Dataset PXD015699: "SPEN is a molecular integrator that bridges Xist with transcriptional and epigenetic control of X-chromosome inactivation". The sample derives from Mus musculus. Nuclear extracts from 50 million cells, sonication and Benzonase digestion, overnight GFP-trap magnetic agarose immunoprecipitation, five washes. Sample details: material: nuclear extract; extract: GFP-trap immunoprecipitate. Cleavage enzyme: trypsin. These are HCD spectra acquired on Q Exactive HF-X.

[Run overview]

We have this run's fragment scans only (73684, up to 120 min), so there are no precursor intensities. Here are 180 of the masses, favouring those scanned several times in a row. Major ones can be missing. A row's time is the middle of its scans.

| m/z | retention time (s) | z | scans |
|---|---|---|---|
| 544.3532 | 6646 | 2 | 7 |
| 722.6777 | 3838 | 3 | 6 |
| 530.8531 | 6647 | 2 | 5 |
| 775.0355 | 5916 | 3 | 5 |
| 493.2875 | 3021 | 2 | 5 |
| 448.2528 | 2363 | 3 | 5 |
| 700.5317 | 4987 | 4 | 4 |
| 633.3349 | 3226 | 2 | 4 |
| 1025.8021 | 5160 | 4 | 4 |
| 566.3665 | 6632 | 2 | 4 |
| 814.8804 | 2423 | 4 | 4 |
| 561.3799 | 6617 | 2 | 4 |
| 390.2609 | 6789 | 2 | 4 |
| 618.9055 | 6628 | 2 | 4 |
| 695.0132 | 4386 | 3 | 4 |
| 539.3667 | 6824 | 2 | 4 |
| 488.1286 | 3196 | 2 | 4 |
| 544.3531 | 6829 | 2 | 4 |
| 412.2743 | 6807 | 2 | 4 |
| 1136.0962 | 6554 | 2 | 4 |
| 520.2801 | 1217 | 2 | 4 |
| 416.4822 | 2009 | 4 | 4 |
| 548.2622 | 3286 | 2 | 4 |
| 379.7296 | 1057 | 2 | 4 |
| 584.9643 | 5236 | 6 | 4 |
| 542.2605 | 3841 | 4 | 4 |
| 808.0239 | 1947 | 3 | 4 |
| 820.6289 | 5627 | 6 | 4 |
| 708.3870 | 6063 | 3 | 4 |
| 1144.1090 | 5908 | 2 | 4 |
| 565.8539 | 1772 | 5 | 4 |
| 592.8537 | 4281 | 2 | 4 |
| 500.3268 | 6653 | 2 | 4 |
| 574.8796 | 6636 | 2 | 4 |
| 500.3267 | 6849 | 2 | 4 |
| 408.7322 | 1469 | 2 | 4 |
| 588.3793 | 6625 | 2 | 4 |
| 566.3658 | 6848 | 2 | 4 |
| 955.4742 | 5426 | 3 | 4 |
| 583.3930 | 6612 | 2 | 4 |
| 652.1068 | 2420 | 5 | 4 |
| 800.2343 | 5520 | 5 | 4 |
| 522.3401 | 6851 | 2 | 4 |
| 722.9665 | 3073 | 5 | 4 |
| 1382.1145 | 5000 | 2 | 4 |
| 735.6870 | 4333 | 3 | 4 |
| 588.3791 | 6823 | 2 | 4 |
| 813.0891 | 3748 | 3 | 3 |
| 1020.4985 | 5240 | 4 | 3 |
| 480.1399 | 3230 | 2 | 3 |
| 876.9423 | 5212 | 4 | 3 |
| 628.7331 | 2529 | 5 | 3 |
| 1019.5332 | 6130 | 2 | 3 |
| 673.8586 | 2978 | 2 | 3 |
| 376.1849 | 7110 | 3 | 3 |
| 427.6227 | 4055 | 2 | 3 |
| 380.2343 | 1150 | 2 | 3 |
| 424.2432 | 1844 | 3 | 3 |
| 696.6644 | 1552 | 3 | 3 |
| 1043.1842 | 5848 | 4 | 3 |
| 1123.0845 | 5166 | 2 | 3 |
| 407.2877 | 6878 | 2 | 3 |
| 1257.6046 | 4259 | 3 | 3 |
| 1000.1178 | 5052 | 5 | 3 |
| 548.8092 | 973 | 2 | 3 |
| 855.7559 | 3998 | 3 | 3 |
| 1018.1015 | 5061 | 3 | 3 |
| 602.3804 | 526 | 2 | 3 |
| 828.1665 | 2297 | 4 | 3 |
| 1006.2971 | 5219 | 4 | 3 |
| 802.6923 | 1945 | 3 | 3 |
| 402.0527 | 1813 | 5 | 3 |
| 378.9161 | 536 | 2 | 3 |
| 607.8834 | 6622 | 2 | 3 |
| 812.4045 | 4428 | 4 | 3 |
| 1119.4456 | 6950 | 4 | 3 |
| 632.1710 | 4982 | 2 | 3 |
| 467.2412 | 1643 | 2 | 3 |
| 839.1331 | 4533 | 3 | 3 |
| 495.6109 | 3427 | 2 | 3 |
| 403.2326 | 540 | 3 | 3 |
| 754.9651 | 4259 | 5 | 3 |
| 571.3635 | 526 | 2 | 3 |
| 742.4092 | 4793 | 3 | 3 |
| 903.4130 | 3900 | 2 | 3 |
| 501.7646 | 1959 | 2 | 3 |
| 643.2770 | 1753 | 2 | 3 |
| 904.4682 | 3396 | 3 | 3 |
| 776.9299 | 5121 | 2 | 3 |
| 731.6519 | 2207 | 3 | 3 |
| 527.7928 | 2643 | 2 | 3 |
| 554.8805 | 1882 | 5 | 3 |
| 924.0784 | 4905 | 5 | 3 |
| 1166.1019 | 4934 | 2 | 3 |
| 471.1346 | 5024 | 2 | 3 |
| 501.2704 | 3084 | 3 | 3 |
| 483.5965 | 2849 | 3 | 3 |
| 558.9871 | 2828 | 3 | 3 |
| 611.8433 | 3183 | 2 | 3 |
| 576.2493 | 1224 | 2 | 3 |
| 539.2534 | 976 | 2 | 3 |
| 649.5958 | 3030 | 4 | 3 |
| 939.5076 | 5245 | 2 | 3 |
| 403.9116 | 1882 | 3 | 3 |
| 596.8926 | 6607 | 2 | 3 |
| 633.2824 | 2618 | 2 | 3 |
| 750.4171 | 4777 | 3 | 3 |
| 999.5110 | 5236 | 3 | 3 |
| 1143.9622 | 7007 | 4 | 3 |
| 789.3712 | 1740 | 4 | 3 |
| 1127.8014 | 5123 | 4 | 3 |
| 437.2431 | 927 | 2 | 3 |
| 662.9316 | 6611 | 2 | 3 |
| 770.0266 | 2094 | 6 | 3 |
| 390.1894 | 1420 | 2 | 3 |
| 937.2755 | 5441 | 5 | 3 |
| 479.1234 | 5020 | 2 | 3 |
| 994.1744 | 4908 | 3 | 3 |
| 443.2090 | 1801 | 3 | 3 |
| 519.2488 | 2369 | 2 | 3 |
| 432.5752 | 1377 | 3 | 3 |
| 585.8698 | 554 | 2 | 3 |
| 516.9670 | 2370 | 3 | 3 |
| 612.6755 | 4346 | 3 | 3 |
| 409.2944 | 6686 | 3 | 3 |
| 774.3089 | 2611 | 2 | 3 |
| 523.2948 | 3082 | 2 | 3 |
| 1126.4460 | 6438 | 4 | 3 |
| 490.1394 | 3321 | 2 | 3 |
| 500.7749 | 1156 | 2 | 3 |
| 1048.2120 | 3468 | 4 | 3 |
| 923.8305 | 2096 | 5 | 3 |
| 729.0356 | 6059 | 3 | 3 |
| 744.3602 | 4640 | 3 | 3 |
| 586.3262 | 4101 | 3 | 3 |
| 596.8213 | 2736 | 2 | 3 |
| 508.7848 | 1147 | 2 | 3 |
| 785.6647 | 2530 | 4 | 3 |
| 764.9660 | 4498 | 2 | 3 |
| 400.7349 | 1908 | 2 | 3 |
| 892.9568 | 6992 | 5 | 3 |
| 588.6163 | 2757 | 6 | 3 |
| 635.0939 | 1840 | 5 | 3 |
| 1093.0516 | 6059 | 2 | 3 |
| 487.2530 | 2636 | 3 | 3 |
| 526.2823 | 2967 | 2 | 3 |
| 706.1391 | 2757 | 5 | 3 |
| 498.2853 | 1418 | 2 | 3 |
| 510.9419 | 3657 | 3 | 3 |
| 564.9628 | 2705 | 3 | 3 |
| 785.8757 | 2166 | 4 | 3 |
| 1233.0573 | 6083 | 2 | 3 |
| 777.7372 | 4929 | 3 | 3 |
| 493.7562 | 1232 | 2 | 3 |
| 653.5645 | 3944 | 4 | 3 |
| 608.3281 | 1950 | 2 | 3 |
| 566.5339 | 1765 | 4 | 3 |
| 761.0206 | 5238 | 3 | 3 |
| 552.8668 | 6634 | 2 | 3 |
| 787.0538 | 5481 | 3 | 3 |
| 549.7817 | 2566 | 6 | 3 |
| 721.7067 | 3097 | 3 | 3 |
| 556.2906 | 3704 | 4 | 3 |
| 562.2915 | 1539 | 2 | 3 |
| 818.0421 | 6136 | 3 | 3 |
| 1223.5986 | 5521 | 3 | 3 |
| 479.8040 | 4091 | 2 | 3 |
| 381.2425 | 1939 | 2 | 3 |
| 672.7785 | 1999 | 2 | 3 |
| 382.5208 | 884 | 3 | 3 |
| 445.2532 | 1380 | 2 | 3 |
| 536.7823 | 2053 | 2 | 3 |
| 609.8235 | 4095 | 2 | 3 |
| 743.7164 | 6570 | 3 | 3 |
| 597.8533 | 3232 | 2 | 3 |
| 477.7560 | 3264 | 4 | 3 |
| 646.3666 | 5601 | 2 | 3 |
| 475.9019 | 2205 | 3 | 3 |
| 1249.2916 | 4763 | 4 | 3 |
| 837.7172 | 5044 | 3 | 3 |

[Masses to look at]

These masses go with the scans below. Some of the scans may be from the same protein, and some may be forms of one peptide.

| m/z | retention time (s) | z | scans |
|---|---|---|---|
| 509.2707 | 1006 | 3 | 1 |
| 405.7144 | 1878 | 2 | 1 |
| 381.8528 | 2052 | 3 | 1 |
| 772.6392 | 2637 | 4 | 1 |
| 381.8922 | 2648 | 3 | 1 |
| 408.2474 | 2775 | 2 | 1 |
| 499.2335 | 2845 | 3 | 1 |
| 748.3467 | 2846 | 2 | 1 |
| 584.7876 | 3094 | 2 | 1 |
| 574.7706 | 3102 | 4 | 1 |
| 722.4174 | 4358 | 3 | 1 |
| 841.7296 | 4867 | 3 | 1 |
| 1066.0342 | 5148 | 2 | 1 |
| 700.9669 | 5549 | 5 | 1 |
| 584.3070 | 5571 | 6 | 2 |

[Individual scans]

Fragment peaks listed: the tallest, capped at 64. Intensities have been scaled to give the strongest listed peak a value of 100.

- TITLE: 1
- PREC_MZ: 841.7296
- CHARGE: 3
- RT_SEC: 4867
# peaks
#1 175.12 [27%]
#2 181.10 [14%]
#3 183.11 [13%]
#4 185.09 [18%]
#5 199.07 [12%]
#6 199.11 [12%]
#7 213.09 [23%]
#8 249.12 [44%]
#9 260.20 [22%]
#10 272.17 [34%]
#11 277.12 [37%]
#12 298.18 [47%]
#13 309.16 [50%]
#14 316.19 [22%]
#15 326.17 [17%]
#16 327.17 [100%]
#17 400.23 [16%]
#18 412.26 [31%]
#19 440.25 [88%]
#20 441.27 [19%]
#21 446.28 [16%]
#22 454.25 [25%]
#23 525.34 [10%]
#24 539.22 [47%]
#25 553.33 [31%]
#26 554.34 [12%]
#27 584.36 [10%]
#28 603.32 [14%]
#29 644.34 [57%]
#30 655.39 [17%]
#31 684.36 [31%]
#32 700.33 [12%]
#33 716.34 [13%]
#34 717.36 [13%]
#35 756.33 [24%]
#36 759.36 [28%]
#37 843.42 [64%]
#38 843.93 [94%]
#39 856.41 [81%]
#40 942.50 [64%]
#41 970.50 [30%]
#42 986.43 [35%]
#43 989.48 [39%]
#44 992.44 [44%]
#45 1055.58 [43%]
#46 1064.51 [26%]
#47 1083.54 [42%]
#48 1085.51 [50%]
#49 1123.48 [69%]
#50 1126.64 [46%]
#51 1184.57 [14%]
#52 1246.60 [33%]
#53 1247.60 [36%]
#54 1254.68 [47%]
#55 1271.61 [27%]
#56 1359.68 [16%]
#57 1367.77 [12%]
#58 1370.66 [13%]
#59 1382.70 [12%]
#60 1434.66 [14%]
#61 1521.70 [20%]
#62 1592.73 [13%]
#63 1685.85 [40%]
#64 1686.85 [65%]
Plausible peptides:
1. EFLSEPDLASYSVVMVDEAHER | fairly confident, 90%
Protein: Pre-mRNA-splicing factor ATP-dependent RNA helicase DHX16 (Dhx16, Q921Y1)
Identified fragments: 175.12 = y1, 249.12 = a2, 277.12 = b2, 756.33 = y6, 986.43 = y8, 1085.51 = y9, 1184.57 = y10, 1271.61 = y11, 1434.66 = y12, 1521.70 = y13, 1592.73 = y14
Looks chimeric with: TTLIQALTGEAALQPR/2 at m/z 841.98, with 272.17 = y2, 316.19 = b3, 400.23 = y3, 655.39 = y6, 942.50 = y9, 1055.58 = y10, 1254.68 = y12, 1367.77 = y13

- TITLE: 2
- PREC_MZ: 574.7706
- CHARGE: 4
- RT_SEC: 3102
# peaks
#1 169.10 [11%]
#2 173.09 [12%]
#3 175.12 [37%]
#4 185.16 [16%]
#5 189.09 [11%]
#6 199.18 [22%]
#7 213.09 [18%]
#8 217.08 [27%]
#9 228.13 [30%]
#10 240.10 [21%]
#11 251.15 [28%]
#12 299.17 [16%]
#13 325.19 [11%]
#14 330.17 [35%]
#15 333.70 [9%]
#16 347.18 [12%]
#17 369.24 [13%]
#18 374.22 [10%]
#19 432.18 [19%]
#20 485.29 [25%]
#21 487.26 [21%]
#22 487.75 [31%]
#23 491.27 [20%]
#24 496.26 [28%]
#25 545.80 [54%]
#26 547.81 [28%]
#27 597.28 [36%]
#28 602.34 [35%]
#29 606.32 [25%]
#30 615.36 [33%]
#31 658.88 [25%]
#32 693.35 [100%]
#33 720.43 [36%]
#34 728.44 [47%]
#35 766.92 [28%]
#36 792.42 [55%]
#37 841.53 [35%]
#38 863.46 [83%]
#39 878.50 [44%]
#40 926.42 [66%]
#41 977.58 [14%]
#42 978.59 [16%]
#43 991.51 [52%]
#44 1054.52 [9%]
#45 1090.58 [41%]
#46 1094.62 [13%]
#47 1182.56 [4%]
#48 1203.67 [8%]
Plausible peptides:
1. LHSWASGPDYQKPTMGSMFR | fairly confident, 90%
Protein: Protein PRRC2B (Prrc2b, Q7TPM1)
Identified fragments: 175.12 = y1, 251.15 = b2, 597.28 = y5, 926.42 = y8, 1054.52 = y9
Looks chimeric with: KKPAGPSVSELIVQAVSSSKER/4 at m/z 575.08, with 606.32 = y5, 693.35 = y6, 792.42 = y7, 863.46 = y8, 991.51 = y9, 1090.58 = y10, 1094.62 = b11, 1203.67 = y11

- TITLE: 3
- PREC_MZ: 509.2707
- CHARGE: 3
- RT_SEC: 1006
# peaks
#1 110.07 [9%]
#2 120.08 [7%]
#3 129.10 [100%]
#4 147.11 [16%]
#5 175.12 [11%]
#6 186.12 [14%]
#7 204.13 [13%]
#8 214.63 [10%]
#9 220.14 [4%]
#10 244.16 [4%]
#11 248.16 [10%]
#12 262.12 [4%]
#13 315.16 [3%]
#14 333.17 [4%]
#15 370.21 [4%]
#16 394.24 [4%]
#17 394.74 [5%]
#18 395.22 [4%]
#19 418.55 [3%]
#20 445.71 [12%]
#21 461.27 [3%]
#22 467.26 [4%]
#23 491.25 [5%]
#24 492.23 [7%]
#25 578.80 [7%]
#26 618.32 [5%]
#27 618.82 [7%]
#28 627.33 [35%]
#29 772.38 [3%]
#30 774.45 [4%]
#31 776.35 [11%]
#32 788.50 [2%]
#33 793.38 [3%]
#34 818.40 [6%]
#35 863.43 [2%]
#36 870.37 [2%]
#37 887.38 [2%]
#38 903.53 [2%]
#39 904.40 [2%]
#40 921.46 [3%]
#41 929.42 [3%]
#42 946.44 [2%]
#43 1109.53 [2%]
Plausible peptides:
1. SGKPPLQNNEKEGK | confident, 99%
Protein: ATP-binding cassette sub-family D member 3 (Abcd3, P55096)
Identified fragments: 129.10 = y1-H2O, 147.11 = y1, 186.12 = y2-H2O, 204.13 = y2, 315.16 = y3-H2O, 333.17 = y3, 370.21 = b4, 418.55 = y11³⁺, 461.27 = y4, 467.26 = b5, 578.80 = y10²⁺, 618.32 = y11-H2O²⁺, 618.82 = y11-NH3²⁺, 627.33 = y11²⁺, 818.40 = y7, 929.42 = y8-NH3, 946.44 = y8

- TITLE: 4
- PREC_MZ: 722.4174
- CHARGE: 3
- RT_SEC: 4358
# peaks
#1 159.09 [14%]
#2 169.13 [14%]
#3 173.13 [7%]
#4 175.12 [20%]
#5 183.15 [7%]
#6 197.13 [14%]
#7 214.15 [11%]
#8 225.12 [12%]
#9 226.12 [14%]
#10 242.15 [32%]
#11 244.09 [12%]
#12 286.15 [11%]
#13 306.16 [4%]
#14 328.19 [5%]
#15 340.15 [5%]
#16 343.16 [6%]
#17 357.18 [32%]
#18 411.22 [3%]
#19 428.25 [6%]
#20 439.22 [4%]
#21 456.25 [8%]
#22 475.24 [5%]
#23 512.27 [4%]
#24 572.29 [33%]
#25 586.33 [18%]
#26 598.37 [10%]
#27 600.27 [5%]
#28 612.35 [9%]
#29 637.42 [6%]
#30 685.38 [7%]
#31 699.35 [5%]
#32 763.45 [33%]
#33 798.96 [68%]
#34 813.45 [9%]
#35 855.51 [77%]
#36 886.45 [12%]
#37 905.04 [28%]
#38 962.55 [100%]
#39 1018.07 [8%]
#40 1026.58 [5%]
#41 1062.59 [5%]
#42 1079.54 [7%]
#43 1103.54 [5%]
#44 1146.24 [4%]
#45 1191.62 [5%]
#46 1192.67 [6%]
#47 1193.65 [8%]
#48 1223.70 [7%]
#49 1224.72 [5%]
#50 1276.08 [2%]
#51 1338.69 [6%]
Plausible peptides:
1. LQDVLASNAGLTQSIPILRR | fairly confident, 90%
Protein: Protein PRRC2B (Prrc2b, Q7TPM1)
Identified fragments: 175.12 = y1, 214.15 = a2, 225.12 = b2-NH3, 242.15 = b2, 244.09 = int QD, 328.19 = int DVL, 340.15 = b3-NH3, 343.16 = int QDV, 357.18 = b3, 428.25 = a4, 439.22 = b4-NH3, 456.25 = b4, 763.45 = y14²⁺, 798.96 = y15²⁺, 855.51 = y16²⁺, 905.04 = y17²⁺, 962.55 = y18²⁺, 1018.07 = y19-NH3²⁺, 1026.58 = y19²⁺

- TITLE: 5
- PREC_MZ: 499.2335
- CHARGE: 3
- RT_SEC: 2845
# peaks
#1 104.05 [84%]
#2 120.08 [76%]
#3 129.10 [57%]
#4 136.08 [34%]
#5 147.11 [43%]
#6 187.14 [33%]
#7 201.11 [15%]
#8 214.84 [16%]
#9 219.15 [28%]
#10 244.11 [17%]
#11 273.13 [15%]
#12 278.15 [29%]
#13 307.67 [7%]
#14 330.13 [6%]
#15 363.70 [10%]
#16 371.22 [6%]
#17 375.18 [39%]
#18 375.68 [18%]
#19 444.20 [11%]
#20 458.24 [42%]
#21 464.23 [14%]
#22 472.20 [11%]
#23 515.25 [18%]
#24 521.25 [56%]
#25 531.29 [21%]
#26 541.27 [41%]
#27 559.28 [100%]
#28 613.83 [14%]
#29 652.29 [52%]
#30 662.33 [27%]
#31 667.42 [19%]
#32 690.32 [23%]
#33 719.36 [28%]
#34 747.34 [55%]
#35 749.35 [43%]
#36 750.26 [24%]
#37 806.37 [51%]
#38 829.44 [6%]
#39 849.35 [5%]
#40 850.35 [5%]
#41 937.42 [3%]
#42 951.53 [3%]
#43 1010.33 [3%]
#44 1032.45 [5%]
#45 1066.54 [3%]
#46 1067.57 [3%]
Plausible peptides:
1. TRAETMGPMGWMK | confident, 99%
Protein: Polymerase (RNA) I polypeptide D (Polr1d, Q9D1M1)
Identified fragments: 104.05 = imm M, 129.10 = y1-H2O, 147.11 = y1, 244.11 = int GW, 278.15 = y2, 458.24 = b4, 464.23 = y3, 472.20 = int PMGW, 521.25 = y4, 531.29 = a5, 541.27 = b5-H2O, 559.28 = b5, 652.29 = y5, 662.33 = a6, 690.32 = b6, 747.34 = b7, 749.35 = y6, 806.37 = y7, 1032.45 = b10

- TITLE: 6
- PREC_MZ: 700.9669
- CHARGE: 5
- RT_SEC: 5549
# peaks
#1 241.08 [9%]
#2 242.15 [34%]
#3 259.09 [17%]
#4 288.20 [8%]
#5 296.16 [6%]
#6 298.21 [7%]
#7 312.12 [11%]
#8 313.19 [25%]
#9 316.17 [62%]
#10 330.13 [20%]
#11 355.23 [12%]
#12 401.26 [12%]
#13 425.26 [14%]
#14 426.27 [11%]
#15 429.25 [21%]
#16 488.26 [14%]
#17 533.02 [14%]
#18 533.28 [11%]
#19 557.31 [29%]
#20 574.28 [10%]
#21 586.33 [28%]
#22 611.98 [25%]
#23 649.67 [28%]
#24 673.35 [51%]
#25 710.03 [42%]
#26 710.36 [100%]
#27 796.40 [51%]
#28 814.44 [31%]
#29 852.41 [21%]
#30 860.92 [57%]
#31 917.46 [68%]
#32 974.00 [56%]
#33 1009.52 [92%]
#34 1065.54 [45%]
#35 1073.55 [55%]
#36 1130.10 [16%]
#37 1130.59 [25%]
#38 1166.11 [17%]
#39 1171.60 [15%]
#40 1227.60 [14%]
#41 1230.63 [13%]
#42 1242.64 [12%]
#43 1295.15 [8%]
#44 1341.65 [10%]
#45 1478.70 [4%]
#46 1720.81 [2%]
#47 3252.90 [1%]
Plausible peptides:
1. MALIQLGSVEEAIQALIELHNHDLGENHHLR | confident, 99%
Protein: Polypyrimidine tract-binding protein 3 (Ptbp3, Q8BHD7)
Identified fragments: 241.08 = int EE-H2O, 242.15 = int IQ, 259.09 = int EE, 288.20 = y2, 298.21 = int ALI, 312.12 = int EEA-H2O, 313.19 = int AIQ, 316.17 = b3, 330.13 = int EEA, 355.23 = int LIQ, 401.26 = a4, 425.26 = y3, 426.27 = int ALIQ, 429.25 = b4, 488.26 = y8²⁺, 557.31 = b5, 574.28 = y14³⁺, 611.98 = y15³⁺, 649.67 = y16³⁺, 673.35 = y17³⁺, 814.44 = b8, 852.41 = y14-NH3²⁺, 860.92 = y14²⁺, 917.46 = y15²⁺, 974.00 = y16²⁺, 1009.52 = y17²⁺, 1073.55 = y18²⁺, 1130.10 = y19²⁺, 1171.60 = b11, 1227.60 = y10, 1242.64 = b12, 1341.65 = y11, 1478.70 = y12

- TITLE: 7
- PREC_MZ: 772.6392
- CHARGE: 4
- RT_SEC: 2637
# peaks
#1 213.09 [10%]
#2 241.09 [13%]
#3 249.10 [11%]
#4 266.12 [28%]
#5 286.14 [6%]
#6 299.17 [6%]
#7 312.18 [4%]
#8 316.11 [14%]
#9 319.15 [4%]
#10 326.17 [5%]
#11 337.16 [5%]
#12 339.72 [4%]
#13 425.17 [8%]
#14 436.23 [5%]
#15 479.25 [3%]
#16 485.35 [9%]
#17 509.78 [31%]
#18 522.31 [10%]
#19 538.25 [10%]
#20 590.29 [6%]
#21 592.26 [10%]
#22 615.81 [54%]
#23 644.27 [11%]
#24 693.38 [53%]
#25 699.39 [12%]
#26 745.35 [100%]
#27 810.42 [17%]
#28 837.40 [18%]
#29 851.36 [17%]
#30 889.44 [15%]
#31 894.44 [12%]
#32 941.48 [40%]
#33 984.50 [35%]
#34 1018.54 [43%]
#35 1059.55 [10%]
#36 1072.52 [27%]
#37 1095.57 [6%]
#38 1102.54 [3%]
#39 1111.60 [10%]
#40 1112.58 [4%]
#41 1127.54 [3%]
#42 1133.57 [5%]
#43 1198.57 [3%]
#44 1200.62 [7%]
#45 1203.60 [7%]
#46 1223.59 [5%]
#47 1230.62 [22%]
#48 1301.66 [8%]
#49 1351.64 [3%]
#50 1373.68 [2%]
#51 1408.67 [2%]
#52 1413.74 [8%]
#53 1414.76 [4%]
Plausible peptides:
1. HQAVQLPREGQEDQGLTKDFSNSPLHR | confident, 99%
Protein: Polypyrimidine tract-binding protein 3 (Ptbp3, Q8BHD7)
Identified fragments: 249.10 = b2-NH3, 266.12 = b2, 299.17 = int QAV, 312.18 = y2, 319.15 = b3-H2O, 337.16 = b3, 436.23 = b4, 479.25 = y8²⁺, 522.31 = y4, 810.42 = y7, 837.40 = b15²⁺, 941.48 = y25³⁺, 1059.55 = b9, 1072.52 = y9, 1200.62 = y10, 1301.66 = y11, 1373.68 = b12, 1414.76 = y12

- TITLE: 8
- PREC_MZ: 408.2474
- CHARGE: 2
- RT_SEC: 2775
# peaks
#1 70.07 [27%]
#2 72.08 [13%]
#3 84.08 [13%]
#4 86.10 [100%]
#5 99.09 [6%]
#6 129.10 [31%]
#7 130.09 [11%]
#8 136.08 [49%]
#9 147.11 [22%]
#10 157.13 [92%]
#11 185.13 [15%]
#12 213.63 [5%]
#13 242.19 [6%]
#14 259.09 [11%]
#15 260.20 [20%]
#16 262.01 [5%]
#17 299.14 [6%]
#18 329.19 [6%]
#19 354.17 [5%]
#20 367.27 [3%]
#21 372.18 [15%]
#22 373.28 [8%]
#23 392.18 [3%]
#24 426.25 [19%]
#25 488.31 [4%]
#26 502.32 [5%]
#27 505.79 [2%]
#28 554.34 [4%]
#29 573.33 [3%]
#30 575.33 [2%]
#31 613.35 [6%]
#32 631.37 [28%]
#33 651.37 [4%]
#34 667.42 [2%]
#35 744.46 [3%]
Plausible peptides:
1. AIEELLK | confident, 98%
Protein: Polymerase (RNA) I polypeptide D (Polr1d, Q9D1M1) (or a close relative)
Identified fragments: 84.08 = imm K-NH3, 86.10 = imm L/I, 129.10 = y1-H2O, 130.09 = y1-NH3, 147.11 = y1, 157.13 = a2, 185.13 = b2, 242.19 = y2-H2O, 259.09 = int EE, 260.20 = y2, 354.17 = int IEE-H2O, 372.18 = int IEE, 373.28 = y3, 502.32 = y4, 613.35 = y5-H2O, 631.37 = y5, 651.37 = b6-H2O, 744.46 = y6

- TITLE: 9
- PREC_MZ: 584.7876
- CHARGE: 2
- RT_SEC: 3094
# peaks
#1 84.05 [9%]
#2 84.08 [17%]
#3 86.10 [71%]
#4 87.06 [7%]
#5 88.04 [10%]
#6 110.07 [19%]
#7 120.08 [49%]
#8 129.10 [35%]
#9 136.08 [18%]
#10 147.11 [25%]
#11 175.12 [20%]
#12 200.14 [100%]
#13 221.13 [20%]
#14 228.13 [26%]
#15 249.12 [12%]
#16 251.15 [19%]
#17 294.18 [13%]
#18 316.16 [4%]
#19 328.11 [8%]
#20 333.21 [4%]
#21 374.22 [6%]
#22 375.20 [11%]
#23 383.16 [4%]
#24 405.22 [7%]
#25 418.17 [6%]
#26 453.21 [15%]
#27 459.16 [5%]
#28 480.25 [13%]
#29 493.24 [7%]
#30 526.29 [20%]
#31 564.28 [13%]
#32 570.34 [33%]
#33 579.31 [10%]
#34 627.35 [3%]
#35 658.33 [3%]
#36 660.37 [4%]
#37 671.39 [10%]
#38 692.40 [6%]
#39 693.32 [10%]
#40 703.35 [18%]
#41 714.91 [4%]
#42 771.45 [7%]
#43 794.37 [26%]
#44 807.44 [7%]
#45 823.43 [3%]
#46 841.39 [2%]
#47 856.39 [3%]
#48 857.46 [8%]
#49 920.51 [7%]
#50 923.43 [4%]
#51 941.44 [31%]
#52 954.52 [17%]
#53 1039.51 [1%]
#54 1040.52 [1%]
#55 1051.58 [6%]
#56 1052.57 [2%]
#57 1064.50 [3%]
Plausible peptides:
1. NLFTEAGCSVK | confident, 99%
Protein: Polypyrimidine tract-binding protein 3 (Ptbp3, Q8BHD7)
Identified fragments: 84.05 = imm E-H2O, 84.08 = imm K-NH3, 86.10 = imm L/I, 87.06 = a1, 120.08 = imm F, 129.10 = y1-H2O, 147.11 = y1, 200.14 = a2, 221.13 = int FT-CO, 228.13 = b2, 249.12 = int FT, 333.21 = y3, 375.20 = b3, 493.24 = y5, 564.28 = y6, 794.37 = y8, 923.43 = y9-H2O, 941.44 = y9
Looks chimeric with: QSEMLVGEFK/2 at m/z 584.29, with 294.18 = y2, 480.25 = y4, 579.31 = y5, 692.40 = y6, 1039.51 = y9

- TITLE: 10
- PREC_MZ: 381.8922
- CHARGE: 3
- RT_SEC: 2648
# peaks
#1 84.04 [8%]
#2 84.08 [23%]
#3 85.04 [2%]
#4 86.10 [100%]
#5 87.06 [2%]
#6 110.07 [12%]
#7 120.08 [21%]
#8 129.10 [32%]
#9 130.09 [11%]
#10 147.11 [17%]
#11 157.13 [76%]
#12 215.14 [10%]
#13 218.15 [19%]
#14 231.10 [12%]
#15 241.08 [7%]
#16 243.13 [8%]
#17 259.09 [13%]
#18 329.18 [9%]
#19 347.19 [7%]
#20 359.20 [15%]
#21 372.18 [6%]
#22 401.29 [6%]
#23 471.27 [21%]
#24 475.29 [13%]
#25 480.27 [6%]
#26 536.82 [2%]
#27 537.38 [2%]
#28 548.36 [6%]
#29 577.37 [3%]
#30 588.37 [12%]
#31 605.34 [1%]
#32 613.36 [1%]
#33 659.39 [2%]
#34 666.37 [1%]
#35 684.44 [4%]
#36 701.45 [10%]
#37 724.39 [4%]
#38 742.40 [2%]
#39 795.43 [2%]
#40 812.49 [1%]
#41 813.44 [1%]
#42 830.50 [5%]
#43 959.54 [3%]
Relative to scan 8, this peptide measures about 328.17 Da heavier. Recurring here: that scan's y1. Moved by the same mass: scan 8's y2 to 588.37 (y5 here), y3 to 701.45 (y6 here), y4 to 830.50 (y7 here), y5 to 959.54 (y8 here).
Plausible peptides:
1. AIEELLKEAK | confident, 99%
Protein: Polymerase (RNA) I polypeptide D (Polr1d, Q9D1M1)
Identified fragments: 84.04 = imm E-H2O, 84.08 = imm K-NH3, 86.10 = imm L/I, 129.10 = y1-H2O, 130.09 = y1-NH3, 147.11 = y1, 157.13 = a2, 215.14 = int IE-CO, 218.15 = y2, 231.10 = int EE-CO, 241.08 = int EE-H2O, 243.13 = int IE, 259.09 = int EE, 329.18 = y3-H2O, 347.19 = y3, 372.18 = int IEE, 471.27 = y8-H2O²⁺, 475.29 = y4, 480.27 = y8²⁺, 536.82 = y9²⁺, 588.37 = y5, 701.45 = y6, 812.49 = y7-H2O, 830.50 = y7, 959.54 = y8

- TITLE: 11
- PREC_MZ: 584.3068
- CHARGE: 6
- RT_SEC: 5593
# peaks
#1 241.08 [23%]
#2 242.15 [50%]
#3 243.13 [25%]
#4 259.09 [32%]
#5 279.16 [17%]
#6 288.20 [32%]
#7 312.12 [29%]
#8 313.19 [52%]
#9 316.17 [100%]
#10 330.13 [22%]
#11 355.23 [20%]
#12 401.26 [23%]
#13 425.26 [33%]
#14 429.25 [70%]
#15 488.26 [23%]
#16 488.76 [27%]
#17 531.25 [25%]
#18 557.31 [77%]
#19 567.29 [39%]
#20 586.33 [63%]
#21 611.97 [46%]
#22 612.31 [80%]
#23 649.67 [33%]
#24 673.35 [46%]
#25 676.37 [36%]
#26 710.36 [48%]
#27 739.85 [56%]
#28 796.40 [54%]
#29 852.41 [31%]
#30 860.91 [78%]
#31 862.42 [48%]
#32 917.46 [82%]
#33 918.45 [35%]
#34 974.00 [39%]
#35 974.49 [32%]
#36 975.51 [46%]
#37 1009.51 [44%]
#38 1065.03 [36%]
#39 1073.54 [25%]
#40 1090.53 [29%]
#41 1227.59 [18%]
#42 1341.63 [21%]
The same neutral mass as scan 6, at another charge. Recurring here: that scan's y14²⁺, y15²⁺, y15³⁺, y16²⁺, y16³⁺, y17²⁺, y17³⁺ and y18²⁺.
Plausible peptides:
1. MALIQLGSVEEAIQALIELHNHDLGENHHLR | confident, 99%
Protein: Polypyrimidine tract-binding protein 3 (Ptbp3, Q8BHD7)
Identified fragments: 241.08 = int EE-H2O, 242.15 = int IQ, 243.13 = int IE, 259.09 = int EE, 288.20 = y2, 313.19 = int AIQ, 316.17 = b3, 355.23 = int LIQ, 401.26 = a4, 425.26 = y3, 429.25 = b4, 488.26 = y8²⁺, 488.76 = y8²⁺ isotope, 557.31 = b5, 611.97 = y15³⁺, 612.31 = y15³⁺ isotope, 649.67 = y16³⁺, 673.35 = y17³⁺, 676.37 = y5, 739.85 = y12²⁺, 796.40 = y13²⁺, 852.41 = y14-NH3²⁺, 860.91 = y14²⁺, 862.42 = y7, 917.46 = y15²⁺, 974.00 = y16²⁺, 975.51 = y8, 1009.51 = y17²⁺, 1065.03 = y18-NH3²⁺, 1073.54 = y18²⁺, 1090.53 = y9, 1227.59 = y10, 1341.63 = y11

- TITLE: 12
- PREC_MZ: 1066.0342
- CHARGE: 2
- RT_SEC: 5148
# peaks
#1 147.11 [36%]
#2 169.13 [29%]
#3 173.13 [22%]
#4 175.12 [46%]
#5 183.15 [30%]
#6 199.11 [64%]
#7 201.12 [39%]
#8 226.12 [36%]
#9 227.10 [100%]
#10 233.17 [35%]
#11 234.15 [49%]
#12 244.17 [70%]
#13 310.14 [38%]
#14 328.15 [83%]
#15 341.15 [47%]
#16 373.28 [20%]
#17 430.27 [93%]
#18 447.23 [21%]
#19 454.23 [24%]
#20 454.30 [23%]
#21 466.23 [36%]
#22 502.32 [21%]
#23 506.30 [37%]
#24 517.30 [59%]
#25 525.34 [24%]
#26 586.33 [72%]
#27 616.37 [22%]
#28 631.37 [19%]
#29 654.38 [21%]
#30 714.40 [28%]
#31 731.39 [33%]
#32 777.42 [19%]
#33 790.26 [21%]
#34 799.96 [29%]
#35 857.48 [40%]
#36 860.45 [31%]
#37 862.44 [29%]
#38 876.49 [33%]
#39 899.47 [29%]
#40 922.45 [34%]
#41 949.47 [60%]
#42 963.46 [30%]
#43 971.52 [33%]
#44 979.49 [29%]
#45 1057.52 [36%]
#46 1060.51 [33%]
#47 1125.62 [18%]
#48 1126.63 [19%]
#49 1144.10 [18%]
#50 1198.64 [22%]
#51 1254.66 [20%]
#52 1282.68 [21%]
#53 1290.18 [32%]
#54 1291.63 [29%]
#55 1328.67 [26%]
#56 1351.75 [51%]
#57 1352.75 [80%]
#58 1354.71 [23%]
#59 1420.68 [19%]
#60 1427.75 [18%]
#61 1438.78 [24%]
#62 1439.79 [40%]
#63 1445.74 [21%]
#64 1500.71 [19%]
Relative to scan 8, this peptide measures about 1315.57 Da heavier. The peaks in common include scan 8's y1, y3, y4 and y5. Moved by the same mass: scan 8's b2 to 1500.71 (b12 here).
Plausible peptides:
1. (ac)-MEDDQELERKAIEELLK | fairly confident, 90%
Protein: Polymerase (RNA) I polypeptide D (Polr1d, Q9D1M1)
Identified fragments: 147.11 = y1, 373.28 = y3, 502.32 = y4, 631.37 = y5, 790.26 = b6, 799.96 = y13²⁺, 857.48 = y14²⁺, 1057.52 = prec-NH3²⁺, 1500.71 = b12

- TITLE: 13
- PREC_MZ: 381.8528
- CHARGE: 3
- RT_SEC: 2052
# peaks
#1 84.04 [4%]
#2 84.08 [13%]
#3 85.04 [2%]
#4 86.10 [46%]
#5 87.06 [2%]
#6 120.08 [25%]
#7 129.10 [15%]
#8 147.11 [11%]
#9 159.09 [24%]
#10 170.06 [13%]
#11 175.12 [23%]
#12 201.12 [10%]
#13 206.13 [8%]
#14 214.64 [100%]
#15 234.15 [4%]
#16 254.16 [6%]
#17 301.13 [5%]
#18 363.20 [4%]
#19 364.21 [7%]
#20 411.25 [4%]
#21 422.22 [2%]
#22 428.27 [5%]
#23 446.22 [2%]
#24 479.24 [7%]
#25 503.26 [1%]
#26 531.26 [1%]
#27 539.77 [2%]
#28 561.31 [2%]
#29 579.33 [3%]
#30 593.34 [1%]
Plausible peptides:
1. WNNWDPRR | confident, 98%
Protein: Protein PRRC2B (Prrc2b, Q7TPM1)
Identified fragments: 87.06 = imm N, 159.09 = imm W, 175.12 = y1, 206.13 = y3-NH3²⁺, 214.64 = y3²⁺, 254.16 = int PR, 301.13 = b2, 411.25 = y3-NH3, 422.22 = y6²⁺, 428.27 = y3, 479.24 = y7²⁺

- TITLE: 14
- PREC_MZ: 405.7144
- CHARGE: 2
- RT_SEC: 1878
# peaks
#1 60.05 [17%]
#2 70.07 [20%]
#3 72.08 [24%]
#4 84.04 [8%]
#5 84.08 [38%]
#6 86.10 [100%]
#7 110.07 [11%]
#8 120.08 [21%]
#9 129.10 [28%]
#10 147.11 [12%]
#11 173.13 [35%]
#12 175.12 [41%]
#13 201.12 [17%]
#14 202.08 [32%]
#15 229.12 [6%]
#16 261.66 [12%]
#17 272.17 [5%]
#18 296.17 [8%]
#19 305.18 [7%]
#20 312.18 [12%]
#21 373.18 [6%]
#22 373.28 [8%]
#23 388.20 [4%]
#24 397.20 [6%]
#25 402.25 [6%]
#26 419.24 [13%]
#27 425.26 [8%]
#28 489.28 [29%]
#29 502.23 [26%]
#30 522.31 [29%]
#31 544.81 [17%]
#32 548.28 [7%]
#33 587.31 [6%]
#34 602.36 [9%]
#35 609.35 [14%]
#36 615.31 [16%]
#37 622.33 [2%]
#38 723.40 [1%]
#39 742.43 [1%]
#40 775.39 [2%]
Plausible peptides:
1. SNSPLHR | confident, 99%
Protein: Polypyrimidine tract-binding protein 3 (Ptbp3, Q8BHD7)
Identified fragments: 60.05 = a1, 70.07 = imm P, 86.10 = imm L/I, 110.07 = imm H, 175.12 = y1, 202.08 = b2, 261.66 = y4²⁺, 296.17 = y5-H2O²⁺, 305.18 = y5²⁺, 312.18 = y2, 397.20 = prec-NH3²⁺, 425.26 = y3, 522.31 = y4, 609.35 = y5

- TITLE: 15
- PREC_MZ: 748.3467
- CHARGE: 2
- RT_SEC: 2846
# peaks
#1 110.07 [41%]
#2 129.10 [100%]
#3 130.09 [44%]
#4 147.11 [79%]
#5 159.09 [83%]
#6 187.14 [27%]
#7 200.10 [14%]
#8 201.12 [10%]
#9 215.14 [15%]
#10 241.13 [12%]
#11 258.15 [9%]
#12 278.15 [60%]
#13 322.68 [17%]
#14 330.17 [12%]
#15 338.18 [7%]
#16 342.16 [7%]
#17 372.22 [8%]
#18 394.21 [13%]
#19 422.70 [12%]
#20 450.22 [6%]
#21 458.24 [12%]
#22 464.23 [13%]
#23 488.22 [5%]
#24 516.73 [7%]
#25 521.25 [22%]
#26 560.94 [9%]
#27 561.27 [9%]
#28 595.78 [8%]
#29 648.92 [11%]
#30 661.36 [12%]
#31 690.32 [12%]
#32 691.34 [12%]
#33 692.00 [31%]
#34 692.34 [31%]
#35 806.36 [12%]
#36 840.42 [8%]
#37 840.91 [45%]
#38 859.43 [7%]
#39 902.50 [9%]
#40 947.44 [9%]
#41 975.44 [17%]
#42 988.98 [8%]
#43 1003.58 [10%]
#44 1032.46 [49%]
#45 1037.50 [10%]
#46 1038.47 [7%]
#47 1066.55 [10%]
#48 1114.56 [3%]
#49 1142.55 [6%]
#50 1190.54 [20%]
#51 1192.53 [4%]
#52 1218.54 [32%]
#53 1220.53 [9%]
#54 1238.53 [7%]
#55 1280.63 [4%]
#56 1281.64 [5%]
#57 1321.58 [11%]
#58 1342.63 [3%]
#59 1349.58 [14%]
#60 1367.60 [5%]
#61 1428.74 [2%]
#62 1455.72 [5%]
The same neutral mass as scan 5, at another charge and at about the same time. Shared peaks include that scan's b4, b6, b10, y1, y2, y3, y4 and y7.
Plausible peptides:
1. TRAETMGPMGWMK | confident, 99%
Protein: Polymerase (RNA) I polypeptide D (Polr1d, Q9D1M1)
Identified fragments: 129.10 = y1-H2O, 130.09 = y1-NH3, 147.11 = y1, 159.09 = imm W, 241.13 = b2-NH3, 258.15 = b2, 278.15 = y2, 422.70 = b8²⁺, 458.24 = b4, 464.23 = y3, 488.22 = b9²⁺, 516.73 = b10²⁺, 521.25 = y4, 690.32 = b6, 806.36 = y7, 947.44 = a9, 975.44 = b9, 1032.46 = b10, 1038.47 = y9, 1190.54 = a11, 1218.54 = b11, 1220.53 = y11-H2O, 1238.53 = y11, 1321.58 = a12, 1349.58 = b12

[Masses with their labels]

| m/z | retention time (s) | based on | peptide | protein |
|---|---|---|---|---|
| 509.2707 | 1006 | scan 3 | SGKPPLQNNEKEGK | Abcd3 |
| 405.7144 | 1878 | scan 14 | SNSPLHR | Ptbp3 |
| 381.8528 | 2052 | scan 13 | WNNWDPRR | Prrc2b |
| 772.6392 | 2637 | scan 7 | HQAVQLPREGQEDQGLTKDFSNSPLHR | Ptbp3 |
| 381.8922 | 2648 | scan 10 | AIEELLKEAK | Polr1d |
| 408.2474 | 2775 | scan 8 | AIEELLK | Polr1d (or a close relative) |
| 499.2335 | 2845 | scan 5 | TRAETMGPMGWMK | Polr1d |
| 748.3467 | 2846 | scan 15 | TRAETMGPMGWMK | Polr1d |
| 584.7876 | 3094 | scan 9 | NLFTEAGCSVK | Ptbp3 |
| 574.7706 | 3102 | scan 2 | LHSWASGPDYQKPTMGSMFR | Prrc2b |
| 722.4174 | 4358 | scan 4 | LQDVLASNAGLTQSIPILRR | Prrc2b |
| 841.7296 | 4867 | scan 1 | EFLSEPDLASYSVVMVDEAHER | Dhx16 |
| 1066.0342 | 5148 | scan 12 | (ac)-MEDDQELERKAIEELLK | Polr1d |
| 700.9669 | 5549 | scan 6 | MALIQLGSVEEAIQALIELHNHDLGENHHLR | Ptbp3 |
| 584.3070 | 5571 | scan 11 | MALIQLGSVEEAIQALIELHNHDLGENHHLR | Ptbp3 |

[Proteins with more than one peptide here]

- Scans 2, 4 and 13: 3 peptides of Protein PRRC2B (Prrc2b, Q7TPM1). These scans cover residues 403-410, 457-476 and 1129-1148 of its 1486 residues.
- Scans 5, 8, 10, 12 and 15: 4 peptides of Polymerase (RNA) I polypeptide D (Polr1d, Q9D1M1). These scans cover residues 1-20 and 24-36 of its 126 residues. 1 of the peptides could also come from a close relative.
- Scans 6, 7, 9, 11 and 14: 4 peptides of Polypyrimidine tract-binding protein 3 (Ptbp3, Q8BHD7). These scans cover residues 403-429, 464-474 and 485-515 of its 523 residues.